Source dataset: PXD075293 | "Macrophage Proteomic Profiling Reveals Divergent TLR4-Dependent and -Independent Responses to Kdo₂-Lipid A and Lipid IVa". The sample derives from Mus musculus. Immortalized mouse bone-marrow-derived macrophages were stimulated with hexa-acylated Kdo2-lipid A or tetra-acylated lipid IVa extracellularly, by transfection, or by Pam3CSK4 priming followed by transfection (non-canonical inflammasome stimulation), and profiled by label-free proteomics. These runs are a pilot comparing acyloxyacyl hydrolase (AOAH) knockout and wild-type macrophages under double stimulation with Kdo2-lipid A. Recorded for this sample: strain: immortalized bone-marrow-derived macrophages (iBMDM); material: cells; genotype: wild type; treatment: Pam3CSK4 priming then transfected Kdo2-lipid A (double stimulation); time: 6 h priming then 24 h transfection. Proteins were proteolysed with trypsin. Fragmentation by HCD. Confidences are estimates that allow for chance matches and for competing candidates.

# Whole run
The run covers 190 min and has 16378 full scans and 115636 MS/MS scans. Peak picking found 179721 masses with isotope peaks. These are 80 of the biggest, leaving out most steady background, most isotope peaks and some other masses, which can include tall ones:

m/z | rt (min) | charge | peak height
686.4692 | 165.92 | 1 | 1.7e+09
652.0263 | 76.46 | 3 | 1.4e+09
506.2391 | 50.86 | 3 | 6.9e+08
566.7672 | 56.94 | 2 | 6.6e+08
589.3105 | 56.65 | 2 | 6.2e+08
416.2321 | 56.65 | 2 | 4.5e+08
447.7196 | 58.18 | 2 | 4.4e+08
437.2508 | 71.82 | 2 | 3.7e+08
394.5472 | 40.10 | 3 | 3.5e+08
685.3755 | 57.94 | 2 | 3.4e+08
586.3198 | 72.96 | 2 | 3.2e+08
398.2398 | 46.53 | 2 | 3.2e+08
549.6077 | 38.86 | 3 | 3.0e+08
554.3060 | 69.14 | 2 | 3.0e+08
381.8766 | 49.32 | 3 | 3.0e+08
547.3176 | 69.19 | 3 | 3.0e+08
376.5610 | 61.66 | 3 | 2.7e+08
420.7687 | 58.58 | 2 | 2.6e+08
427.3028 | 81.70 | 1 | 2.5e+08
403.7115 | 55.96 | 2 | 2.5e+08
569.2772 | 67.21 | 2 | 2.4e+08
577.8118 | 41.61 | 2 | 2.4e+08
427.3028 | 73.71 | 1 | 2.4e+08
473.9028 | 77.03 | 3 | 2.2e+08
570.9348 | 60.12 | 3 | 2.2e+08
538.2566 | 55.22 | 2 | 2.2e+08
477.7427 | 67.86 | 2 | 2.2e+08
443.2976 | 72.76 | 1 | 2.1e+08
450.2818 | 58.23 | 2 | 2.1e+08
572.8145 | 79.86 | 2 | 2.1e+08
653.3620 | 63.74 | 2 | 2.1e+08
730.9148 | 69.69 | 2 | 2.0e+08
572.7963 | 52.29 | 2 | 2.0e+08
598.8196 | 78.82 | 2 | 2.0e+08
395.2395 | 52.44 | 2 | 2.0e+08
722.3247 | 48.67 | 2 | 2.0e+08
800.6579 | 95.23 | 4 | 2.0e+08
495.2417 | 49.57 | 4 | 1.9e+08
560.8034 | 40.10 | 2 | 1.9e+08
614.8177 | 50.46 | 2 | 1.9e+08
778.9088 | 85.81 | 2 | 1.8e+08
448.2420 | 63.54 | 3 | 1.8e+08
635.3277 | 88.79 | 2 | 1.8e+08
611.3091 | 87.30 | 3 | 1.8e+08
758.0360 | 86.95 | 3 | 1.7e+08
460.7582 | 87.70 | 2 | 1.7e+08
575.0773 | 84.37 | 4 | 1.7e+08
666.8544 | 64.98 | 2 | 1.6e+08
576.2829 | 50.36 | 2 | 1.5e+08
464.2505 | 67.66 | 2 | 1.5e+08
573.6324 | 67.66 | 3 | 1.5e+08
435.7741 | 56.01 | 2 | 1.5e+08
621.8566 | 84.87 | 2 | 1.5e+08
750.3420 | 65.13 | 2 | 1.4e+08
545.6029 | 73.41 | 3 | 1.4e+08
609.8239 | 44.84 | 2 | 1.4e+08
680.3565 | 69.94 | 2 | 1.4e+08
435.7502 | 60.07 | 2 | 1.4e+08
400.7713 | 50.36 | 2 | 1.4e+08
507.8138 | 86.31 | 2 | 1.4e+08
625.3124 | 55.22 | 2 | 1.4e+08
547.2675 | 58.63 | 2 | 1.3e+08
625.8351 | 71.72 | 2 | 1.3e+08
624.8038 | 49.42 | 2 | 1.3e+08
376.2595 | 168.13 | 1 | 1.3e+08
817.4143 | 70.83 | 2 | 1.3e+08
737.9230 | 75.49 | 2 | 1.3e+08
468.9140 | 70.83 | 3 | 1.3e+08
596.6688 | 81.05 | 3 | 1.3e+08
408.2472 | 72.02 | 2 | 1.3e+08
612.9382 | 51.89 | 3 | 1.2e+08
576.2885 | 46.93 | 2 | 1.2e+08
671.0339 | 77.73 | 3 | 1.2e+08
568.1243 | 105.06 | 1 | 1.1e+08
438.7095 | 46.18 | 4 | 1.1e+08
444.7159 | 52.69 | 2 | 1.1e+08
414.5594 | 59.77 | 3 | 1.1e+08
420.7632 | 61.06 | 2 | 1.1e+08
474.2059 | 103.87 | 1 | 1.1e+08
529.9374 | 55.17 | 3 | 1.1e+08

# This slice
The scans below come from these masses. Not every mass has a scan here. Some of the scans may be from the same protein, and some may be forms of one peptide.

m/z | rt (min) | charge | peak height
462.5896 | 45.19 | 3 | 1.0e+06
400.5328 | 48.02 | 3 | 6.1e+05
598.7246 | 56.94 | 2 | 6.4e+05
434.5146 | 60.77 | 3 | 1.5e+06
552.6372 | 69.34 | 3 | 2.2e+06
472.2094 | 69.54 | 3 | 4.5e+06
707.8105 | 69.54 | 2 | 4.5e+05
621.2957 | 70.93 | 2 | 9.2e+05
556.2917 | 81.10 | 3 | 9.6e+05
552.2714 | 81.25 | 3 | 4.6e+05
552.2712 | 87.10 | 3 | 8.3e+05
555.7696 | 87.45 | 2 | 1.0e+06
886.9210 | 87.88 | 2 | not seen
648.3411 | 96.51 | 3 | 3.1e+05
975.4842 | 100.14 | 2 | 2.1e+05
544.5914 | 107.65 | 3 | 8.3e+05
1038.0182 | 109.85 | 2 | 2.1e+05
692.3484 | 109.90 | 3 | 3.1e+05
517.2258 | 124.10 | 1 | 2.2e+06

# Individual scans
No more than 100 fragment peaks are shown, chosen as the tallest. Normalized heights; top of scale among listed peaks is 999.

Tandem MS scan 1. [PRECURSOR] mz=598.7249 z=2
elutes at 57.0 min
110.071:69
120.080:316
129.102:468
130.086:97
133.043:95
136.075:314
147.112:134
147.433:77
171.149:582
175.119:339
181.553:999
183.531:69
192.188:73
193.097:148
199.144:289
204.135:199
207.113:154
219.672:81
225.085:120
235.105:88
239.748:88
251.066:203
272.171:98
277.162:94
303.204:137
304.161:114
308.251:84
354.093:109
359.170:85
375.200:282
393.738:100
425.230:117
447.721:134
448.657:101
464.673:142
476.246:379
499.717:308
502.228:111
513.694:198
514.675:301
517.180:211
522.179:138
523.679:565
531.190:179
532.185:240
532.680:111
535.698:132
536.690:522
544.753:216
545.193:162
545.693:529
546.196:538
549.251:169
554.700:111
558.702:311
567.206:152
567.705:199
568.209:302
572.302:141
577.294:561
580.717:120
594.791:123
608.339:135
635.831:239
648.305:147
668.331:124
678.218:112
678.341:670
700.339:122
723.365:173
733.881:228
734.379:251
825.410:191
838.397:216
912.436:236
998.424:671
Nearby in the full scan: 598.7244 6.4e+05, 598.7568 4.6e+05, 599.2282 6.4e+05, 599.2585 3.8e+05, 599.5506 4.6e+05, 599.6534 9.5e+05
First choice: no peptide assigned

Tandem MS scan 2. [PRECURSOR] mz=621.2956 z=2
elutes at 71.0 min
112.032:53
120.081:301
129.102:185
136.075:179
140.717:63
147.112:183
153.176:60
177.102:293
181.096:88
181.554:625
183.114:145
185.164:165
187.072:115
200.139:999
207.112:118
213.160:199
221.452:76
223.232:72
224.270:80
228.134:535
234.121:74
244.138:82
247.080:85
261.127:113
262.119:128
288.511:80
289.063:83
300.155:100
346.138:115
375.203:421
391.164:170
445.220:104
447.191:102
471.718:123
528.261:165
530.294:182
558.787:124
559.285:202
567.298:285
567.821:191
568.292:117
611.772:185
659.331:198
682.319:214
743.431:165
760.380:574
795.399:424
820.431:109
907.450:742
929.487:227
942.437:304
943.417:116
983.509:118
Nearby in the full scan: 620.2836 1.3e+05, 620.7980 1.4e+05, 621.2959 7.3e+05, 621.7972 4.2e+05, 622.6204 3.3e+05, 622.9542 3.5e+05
First choice: DAIM(ox)LDTQYR, probability 99%
Peak identities:
immonium Y	136.08
b2+	187.07
b3+	300.16
b4+	447.19
y7++	471.72
y8++	528.26
y4+	567.30
y5+	682.32
y6+	795.40
y7+	942.44

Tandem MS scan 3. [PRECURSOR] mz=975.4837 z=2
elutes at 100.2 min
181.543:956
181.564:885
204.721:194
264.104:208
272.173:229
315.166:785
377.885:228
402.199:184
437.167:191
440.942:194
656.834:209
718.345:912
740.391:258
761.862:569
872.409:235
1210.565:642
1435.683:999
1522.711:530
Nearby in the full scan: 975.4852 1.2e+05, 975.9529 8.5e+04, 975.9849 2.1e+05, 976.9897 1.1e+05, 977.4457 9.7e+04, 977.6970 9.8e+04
First choice: NSLLSPGAPTSEFFTEPR, probability 90%
Peak identities:
y2+	272.17
b3+	315.17
y13++	718.35
b8+	740.39
y14++	761.86
y10+	1210.57
y13+	1435.68
y14+	1522.71

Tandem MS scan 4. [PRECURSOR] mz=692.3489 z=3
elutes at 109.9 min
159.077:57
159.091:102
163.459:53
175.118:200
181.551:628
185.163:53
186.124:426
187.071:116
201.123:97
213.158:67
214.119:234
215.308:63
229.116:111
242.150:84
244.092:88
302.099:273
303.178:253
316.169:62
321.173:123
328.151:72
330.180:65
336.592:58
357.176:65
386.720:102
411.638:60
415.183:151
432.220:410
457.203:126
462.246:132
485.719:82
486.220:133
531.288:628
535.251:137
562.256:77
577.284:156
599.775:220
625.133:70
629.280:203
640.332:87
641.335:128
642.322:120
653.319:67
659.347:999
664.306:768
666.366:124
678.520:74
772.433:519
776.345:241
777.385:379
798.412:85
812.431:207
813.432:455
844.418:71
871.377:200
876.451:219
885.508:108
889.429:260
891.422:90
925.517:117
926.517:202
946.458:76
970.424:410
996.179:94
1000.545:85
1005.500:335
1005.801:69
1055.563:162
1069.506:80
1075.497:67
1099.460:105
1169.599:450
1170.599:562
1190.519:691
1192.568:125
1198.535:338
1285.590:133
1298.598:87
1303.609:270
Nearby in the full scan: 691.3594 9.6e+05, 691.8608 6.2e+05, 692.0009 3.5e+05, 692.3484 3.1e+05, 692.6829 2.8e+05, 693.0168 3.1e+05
First choice: TPETAEFLGEDLLQVEQR, probability 99%
Peak identities:
y1+	175.12
GED internal	302.10
y2+	303.18
y5-H2O++	321.17
b3+	328.15
y5++	330.18
QVE internal	357.18
y6++	386.72
LGED internal	415.18
y3+	432.22
y4+	531.29
b6+	629.28
y5-H2O+	641.34
y5-NH3+	642.32
y5+	659.35
y6+	772.43
b7+	776.35
y7+	885.51
b8+	889.43
b9+	946.46
y8+	1000.55
b10+	1075.50
b11+	1190.52
b12-H2O+	1285.59
b12+	1303.61
Looks chimeric with: VFEDHENVVEVLSDWTR (3+, m/z 692.00): y3+ 462.25, y5+ 664.31, y6+ 777.39, b8+ 970.42, y8+ 1005.50, b10+ 1198.54

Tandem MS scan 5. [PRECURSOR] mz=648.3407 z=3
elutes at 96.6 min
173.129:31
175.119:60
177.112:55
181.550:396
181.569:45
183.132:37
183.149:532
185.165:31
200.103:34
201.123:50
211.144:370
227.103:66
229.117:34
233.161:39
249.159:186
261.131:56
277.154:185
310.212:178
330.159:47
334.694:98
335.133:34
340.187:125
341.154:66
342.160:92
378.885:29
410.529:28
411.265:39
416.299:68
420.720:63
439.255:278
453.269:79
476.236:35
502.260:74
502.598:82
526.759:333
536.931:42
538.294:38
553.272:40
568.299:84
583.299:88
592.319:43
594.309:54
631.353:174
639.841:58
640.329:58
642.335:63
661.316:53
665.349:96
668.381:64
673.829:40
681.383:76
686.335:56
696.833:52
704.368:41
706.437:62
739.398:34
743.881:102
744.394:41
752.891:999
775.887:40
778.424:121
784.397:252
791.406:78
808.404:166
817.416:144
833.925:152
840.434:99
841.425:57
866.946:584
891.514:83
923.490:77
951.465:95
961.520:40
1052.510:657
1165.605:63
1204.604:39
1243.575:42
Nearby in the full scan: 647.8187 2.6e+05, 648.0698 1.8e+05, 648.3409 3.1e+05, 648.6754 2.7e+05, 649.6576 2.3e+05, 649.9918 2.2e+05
First choice: LYVPVKEYPDFNFVGR, probability 90%
Peak identities:
y1+	175.12
a2+	249.16
b2+	277.15
y8++	476.24
y5+	592.32
b10-NH3++	594.31
precursor-H2O+++	642.34
y11++	686.34
y13-NH3++	775.89
y13++	784.40
y14++	833.93
y8+	951.47
y10+	1243.58

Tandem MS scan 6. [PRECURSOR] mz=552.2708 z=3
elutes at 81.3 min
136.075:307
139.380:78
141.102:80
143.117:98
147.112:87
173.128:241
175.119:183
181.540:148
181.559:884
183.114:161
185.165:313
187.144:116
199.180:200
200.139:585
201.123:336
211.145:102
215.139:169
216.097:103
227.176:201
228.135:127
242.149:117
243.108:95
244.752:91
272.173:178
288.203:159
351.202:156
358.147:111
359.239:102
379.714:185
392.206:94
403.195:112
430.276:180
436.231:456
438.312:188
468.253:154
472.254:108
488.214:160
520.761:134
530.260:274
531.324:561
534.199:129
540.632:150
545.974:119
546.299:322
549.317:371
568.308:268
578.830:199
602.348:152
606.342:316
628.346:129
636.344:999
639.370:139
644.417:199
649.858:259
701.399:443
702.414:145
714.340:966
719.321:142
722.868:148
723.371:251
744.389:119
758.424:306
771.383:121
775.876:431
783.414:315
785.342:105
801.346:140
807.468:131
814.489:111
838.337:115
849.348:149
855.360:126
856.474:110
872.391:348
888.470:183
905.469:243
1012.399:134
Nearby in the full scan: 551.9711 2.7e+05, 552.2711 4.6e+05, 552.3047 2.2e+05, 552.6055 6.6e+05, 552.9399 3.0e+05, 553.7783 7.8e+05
First choice: NLYH(cam)SEAFSINFR, probability 45% / NLYHSE(cam)AFSINFR, probability 25% / another sequence or form, probability 30%
Same sequence; the site is what is uncertain.
Peak identities (best match):
immonium Y	136.08
y1+	175.12
a2+	200.14
b2+	228.14
y6++	392.21
y3+	436.23
y4+	549.32
y5+	636.34
y11++	714.34
y6+	783.41
b6+	801.35
b7-NH3+	855.36
b7+	872.39

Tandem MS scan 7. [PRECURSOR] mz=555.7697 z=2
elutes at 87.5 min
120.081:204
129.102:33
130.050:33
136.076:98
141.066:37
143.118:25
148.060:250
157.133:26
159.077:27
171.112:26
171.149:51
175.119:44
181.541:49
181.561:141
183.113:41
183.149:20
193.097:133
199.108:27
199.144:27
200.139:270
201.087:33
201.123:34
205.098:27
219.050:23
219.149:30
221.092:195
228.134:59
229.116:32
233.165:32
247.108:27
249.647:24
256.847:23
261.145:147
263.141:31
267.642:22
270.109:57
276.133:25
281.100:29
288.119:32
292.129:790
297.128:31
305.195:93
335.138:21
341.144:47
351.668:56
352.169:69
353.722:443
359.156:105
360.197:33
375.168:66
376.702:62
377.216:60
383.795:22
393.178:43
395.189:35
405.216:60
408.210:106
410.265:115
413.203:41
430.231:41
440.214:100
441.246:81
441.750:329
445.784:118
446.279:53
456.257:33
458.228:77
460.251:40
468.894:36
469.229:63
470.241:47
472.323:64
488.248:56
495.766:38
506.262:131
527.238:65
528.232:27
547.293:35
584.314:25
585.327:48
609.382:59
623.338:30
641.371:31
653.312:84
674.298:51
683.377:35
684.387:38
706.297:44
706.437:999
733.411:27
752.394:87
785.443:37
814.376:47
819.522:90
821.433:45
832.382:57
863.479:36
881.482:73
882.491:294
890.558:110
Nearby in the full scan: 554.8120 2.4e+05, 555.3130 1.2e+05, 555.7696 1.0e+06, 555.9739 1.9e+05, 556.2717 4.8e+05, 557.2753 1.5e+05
First choice: GTEAVGSTFLE, probability 99%
Peak identities:
immonium F	120.08
y1-H2O+	130.05
b2-H2O+	141.07
y1+	148.06
b2+	159.08
y2+	261.15
b3-H2O+	270.11
b3+	288.12
b4-H2O+	341.14
b4+	359.16
y3+	408.21
a5+	430.23
b5-H2O+	440.21
b5+	458.23
y6+	653.31
y7+	752.39
b9-H2O+	832.38

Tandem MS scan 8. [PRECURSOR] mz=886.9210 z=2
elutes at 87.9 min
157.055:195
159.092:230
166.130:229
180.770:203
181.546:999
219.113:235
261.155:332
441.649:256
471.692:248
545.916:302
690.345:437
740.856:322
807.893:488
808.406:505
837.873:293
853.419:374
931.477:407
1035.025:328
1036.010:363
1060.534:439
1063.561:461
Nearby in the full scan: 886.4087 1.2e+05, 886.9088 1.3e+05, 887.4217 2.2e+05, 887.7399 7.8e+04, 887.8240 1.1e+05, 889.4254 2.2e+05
First choice: not identified

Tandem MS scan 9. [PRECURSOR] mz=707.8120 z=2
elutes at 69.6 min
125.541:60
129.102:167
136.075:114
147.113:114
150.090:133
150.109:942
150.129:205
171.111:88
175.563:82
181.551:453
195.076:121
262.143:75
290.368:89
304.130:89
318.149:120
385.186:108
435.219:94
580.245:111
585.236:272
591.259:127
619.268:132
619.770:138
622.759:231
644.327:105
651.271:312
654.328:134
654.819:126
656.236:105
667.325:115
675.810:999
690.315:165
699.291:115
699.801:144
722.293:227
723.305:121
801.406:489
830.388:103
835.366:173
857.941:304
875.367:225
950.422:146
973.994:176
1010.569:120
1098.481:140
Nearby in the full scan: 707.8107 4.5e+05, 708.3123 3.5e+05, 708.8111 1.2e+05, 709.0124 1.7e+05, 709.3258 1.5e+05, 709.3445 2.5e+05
First choice: LGM(ox)FDLHYC(cam)DK, probability 99%
Peak identities:
y1-H2O+	129.10
immonium Y	136.08
y1+	147.11
b2+	171.11
y2+	262.14
b3+	318.15
b5+	580.25
y4+	585.24
y10-CH4SO++	619.27
y10-CH4SO++ M+1	619.77
y9++	622.76
y10++	651.27
precursor-CH4SO++	675.81
precursor-NH3++	699.29
y5+	722.29
b7+	830.39

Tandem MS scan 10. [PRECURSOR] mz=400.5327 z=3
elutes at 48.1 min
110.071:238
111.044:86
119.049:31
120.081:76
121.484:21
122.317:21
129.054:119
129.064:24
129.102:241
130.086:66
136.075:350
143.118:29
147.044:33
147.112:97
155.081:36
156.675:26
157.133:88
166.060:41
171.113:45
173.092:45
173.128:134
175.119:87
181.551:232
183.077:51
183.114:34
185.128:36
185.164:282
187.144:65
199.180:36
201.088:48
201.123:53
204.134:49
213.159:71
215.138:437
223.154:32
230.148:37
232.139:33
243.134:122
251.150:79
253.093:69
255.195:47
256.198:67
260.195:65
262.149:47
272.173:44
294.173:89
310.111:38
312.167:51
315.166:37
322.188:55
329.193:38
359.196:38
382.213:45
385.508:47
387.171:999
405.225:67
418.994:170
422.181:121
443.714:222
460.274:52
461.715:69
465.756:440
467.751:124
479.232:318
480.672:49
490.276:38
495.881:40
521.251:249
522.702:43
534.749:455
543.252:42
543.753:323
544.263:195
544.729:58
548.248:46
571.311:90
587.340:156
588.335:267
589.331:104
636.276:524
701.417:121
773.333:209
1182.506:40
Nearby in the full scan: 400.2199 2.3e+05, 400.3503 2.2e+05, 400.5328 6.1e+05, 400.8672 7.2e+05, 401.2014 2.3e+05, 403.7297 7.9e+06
First choice: LEALHDVC(cam)SR, probability 99%
Peak identities:
immonium H	110.07
AL-CO internal	157.13
EA-CO internal	173.09
y1+	175.12
EA-H2O internal	183.08
AL internal	185.13
EA internal	201.09
a2+	215.14
LH-CO internal	223.15
b2+	243.13
LH internal	251.15
HD internal	253.09
y2+	262.15
ALH internal	322.19
y6++	387.17
y3+	422.18
y7++	443.71
y8++	479.23
y4+	521.25
y9-H2O++	534.75
y9++	543.75
y5+	636.28
y6+	773.33

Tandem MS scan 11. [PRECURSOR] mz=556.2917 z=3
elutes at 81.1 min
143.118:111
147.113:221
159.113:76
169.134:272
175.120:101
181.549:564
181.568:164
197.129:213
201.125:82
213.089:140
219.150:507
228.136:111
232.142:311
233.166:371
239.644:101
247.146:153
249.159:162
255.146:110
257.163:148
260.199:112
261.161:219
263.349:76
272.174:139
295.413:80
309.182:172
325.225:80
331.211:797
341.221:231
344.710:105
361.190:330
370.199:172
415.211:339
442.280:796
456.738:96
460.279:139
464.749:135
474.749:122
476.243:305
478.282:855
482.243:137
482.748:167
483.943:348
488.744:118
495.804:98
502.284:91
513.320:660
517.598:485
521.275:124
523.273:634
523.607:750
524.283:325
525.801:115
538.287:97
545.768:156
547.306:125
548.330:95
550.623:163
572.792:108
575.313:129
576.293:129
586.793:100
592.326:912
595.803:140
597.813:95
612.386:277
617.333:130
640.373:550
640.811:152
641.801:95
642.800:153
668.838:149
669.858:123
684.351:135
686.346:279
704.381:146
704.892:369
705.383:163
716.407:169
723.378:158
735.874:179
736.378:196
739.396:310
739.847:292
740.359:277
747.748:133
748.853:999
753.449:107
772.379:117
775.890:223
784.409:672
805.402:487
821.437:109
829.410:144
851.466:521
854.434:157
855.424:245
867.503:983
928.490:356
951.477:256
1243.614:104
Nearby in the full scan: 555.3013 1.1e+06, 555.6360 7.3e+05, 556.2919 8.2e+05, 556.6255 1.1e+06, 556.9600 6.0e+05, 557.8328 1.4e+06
Against scan 5, this peptide measures about 276.15 Da lighter. The peaks in common include scan 5's y1+, y5+, y8+, y8++, y11++ and y13++.
First choice: VPVKEYPDFNFVGR, probability 99%
Peak identities:
a2+	169.13
y1+	175.12
b2+	197.13
y2+	232.14
y4++	239.64
PVK internal	325.23
y3+	331.21
NFV internal	361.19
y6++	370.20
b8++	464.75
y8++	476.24
y4+	478.28
y13+++	523.27
y13+++ M+1	523.61
b9++	538.29
precursor-NH3+++	550.62
b10-NH3++	586.79
y5+	592.33
PVKEY internal	617.33
b11++	668.84
y11++	686.35
b6+	716.41
y12++	735.87
y12++ M+1	736.38
y6+	739.40
y13-NH3++	775.89
y13++	784.41
y7+	854.43
b8+	928.49
y8+	951.48

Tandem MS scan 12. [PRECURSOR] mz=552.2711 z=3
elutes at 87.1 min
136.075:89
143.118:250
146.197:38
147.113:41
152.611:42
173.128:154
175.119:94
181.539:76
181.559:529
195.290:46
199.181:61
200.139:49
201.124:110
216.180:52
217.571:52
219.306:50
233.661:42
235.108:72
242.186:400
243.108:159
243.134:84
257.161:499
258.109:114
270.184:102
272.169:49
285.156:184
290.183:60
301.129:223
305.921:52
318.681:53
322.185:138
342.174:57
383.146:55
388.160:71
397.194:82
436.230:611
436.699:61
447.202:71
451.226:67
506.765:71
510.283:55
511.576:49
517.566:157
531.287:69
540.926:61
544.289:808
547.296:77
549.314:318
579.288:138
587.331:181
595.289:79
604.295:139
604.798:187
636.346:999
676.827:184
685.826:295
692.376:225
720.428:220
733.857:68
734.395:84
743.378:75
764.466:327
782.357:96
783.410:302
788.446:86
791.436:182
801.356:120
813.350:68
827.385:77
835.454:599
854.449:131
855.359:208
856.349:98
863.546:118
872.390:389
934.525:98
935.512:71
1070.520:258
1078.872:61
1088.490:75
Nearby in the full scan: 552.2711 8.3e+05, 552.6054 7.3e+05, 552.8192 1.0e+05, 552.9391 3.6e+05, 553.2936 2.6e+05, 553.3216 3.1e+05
First choice: (cam)-NLYHSEAFSINFR, probability 55% / another sequence or form, probability 45%
Peak identities:
immonium Y	136.08
SI-CO internal	173.13
y1+	175.12
SI internal	201.12
FS internal	235.11
a2+	257.16
b2+	285.16
YH internal	301.13
y2+	322.19
YHS internal	388.16
y3+	436.23
b7++	436.70
y4+	549.31
y10-H2O++	595.29
y10++	604.30
y10++ M+1	604.80
y5+	636.35
y11-H2O++	676.83
y11++	685.83
y12-NH3++	733.86
y6+	783.41
b6+	801.36
y7+	854.45
b7-NH3+	855.36
b7+	872.39
y9+	1070.52

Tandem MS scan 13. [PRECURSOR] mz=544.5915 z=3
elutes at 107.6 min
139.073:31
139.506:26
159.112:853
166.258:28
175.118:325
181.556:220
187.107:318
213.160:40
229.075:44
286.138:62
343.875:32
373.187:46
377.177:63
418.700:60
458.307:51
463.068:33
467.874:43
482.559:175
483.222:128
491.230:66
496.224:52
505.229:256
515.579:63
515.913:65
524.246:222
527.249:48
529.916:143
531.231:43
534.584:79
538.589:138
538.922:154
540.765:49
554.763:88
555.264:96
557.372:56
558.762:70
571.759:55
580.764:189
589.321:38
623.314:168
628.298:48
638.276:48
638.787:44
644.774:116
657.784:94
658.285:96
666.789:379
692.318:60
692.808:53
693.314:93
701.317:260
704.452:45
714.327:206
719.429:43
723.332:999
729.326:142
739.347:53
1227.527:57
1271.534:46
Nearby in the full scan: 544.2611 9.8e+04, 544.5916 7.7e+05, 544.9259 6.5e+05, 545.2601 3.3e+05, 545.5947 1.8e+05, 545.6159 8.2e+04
First choice: SVLGDVGITEVFSDR plus a calcium ion in place of two protons (+37.947 Da), site not determined, probability 90%
Peak identities:
a2+	159.11
y1+	175.12
b2+	187.11
VL internal	213.16
LGD internal	286.14
y3+	377.18
y13+++	482.56
y14+++	515.58
y14+++ M+1	515.91
y4+	524.25
y9++	531.23
precursor-H2O+++	538.59
precursor-H2O+++ M+1	538.92
y10-H2O++	571.76
y10++	580.76
y5+	623.31
y11++	638.28
y12-H2O++	657.78
y12-H2O++ M+1	658.29
y12++	666.79
y13-H2O++	714.33
y13++	723.33

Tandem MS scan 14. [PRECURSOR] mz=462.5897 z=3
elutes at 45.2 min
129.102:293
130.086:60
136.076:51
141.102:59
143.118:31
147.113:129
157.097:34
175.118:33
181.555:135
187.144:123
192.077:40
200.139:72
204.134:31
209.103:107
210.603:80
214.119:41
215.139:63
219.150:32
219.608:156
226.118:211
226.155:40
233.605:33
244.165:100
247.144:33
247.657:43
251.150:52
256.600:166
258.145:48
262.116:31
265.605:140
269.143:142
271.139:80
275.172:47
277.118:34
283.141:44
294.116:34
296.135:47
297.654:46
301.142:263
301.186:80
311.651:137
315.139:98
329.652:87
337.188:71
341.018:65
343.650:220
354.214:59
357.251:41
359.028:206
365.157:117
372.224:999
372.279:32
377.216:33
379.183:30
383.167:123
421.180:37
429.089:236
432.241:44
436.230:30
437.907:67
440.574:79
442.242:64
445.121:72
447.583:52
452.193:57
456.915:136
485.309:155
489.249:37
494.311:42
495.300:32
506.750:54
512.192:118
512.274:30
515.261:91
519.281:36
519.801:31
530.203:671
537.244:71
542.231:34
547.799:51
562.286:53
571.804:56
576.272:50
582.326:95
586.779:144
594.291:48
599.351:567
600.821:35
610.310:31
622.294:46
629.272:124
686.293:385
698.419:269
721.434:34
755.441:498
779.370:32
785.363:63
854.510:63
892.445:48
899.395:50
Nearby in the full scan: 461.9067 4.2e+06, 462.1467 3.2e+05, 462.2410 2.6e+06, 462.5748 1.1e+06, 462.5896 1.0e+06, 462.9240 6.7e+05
First choice: no peptide assigned

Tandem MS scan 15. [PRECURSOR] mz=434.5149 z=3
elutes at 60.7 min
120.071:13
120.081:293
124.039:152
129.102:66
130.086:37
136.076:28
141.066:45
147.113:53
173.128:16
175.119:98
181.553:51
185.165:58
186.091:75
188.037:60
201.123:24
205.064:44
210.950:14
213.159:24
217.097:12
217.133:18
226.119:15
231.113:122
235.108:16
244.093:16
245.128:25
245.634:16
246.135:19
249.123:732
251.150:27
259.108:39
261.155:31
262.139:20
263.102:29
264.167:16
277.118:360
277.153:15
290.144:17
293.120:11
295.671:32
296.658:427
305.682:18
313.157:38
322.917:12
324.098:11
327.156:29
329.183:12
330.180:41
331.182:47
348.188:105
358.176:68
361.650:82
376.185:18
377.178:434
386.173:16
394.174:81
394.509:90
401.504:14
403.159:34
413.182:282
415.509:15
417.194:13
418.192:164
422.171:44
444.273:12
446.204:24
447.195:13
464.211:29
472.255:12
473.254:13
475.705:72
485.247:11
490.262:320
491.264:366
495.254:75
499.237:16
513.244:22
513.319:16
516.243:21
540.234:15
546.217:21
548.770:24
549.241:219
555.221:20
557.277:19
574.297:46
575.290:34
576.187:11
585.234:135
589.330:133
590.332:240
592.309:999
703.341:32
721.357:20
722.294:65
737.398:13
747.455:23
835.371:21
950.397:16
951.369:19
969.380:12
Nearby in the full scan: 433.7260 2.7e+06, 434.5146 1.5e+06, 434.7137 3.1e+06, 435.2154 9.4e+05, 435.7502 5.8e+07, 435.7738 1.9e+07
Relative to scan 9, this peptide measures about 113.09 Da lighter. Shared peaks include scan 9's y1+, y2+, y4+ and y5+. Shifted by that mass: scan 9's b3+ to 205.06 (b2+ here).
First choice: GM(ox)FDLHYC(cam)DK, probability 99%
Peak identities:
immonium F	120.08
y1-H2O+	129.10
y1-NH3+	130.09
immonium Y	136.08
b2-CH4SO+	141.07
y1+	147.11
b2+	205.06
y2+	262.14
y4++	293.12
y5++	361.65
b4-CH4SO+	403.16
precursor-CH4SO+++	413.18
y9+++	415.51
y6++	418.19
y3+	422.17
y7++	475.71
b5-CH4SO+	516.24
y8-H2O++	540.23
y8++	549.24
y4+	585.23
y5+	722.29
y6+	835.37
y7+	950.40

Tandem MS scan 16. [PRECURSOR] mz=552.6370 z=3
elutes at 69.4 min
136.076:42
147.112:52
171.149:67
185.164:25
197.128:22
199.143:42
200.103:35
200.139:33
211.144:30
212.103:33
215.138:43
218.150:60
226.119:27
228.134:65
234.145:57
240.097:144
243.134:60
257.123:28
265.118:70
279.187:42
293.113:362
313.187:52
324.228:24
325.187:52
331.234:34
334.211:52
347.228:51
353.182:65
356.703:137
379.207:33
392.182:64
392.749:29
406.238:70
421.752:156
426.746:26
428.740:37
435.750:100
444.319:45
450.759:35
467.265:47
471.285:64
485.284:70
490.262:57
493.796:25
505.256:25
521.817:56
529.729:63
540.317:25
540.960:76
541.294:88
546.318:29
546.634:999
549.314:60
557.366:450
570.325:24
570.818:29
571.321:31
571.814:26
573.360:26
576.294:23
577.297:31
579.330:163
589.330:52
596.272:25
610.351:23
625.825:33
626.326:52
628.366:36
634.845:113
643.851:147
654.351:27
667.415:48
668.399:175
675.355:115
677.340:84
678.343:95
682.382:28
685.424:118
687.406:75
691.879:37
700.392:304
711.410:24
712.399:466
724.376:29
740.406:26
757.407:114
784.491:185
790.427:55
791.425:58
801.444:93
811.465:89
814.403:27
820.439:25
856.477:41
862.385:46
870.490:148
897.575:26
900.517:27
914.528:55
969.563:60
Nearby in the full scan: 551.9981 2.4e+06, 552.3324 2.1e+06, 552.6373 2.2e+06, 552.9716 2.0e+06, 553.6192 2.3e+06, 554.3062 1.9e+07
First choice: QQLEDKLNNELLAK, probability 99%
Peak identities:
y1+	147.11
y2-H2O+	200.14
y2+	218.15
b2-NH3+	240.10
b2+	257.12
y3+	331.23
b3-NH3+	353.18
y4+	444.32
y12+++	467.27
y9++	521.82
precursor-H2O+++	546.63
y10-H2O++	570.33
y10-NH3++	570.82
y10-NH3++ M+1	571.32
y5+	573.36
y10++	579.33
b5-H2O+	596.27
y11-H2O++	634.85
y11++	643.85
y6+	687.41
y12-NH3++	691.88
y12++	700.39
y7+	801.44
y8+	914.53

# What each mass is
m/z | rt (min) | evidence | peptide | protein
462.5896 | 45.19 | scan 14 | no label | -
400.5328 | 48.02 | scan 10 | LEALHDVC(cam)SR | Sh3bp1
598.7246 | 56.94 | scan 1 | no label | -
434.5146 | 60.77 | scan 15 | GM(ox)FDLHYC(cam)DK | SERPINA1 of Bos taurus, a contaminant
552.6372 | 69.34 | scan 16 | QQLEDKLNNELLAK | SERPINA1 of Bos taurus, a contaminant
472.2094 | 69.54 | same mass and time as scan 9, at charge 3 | LGM(ox)FDLHYC(cam)DK | SERPINA1 of Bos taurus, a contaminant
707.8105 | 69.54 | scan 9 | LGM(ox)FDLHYC(cam)DK | SERPINA1 of Bos taurus, a contaminant
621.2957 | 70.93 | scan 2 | DAIM(ox)LDTQYR | Helz2
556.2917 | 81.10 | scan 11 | VPVKEYPDFNFVGR | Qki
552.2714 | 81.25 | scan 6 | NLYH(cam)SEAFSINFR (only a guess) | SERPINA1 of Bos taurus, a contaminant, if the peptide is right
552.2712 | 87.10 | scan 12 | (cam)-NLYHSEAFSINFR (uncertain) | SERPINA1 of Bos taurus, a contaminant, if the peptide is right
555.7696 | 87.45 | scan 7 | GTEAVGSTFLE | SERPINA1 of Bos taurus, a contaminant
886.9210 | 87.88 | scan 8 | no label | -
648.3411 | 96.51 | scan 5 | LYVPVKEYPDFNFVGR | Qki
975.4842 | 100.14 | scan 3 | NSLLSPGAPTSEFFTEPR | Helz2
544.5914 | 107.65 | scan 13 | SVLGDVGITEVFSDR + a calcium ion in place of two protons (+37.947 Da) (site open) | SERPINA1 of Bos taurus, a contaminant
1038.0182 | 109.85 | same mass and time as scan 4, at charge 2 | TPETAEFLGEDLLQVEQR | Sh3bp1
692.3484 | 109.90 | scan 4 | TPETAEFLGEDLLQVEQR | Sh3bp1
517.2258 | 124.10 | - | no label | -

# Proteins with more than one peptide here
- Scans 2 and 3: 2 peptides of 3'-5' exoribonuclease HELZ2 (Helz2, E9QAM5). These scans cover residues 1125-1142 and 2715-2724 of its 2947 residues.
- Scans 4 and 10: 2 peptides of SH3 domain-binding protein 1 (Sh3bp1, P55194). These scans cover residues 21-38 and 381-390 of its 680 residues.
- Scans 5 and 11: 2 peptides of KH domain-containing RNA-binding protein QKI (Qki, Q9QYS9). These scans cover residues 86-101 of its 341 residues.
- Scans 7, 9, 13, 15 and 16: 5 peptides of Alpha-1-antiproteinase (SERPINA1, P34955, Bos taurus), a common contaminant. These scans cover residues 246-256, 283-296, 323-337 and 366-376 of its 416 residues. Scans 6 and 12 may belong here too.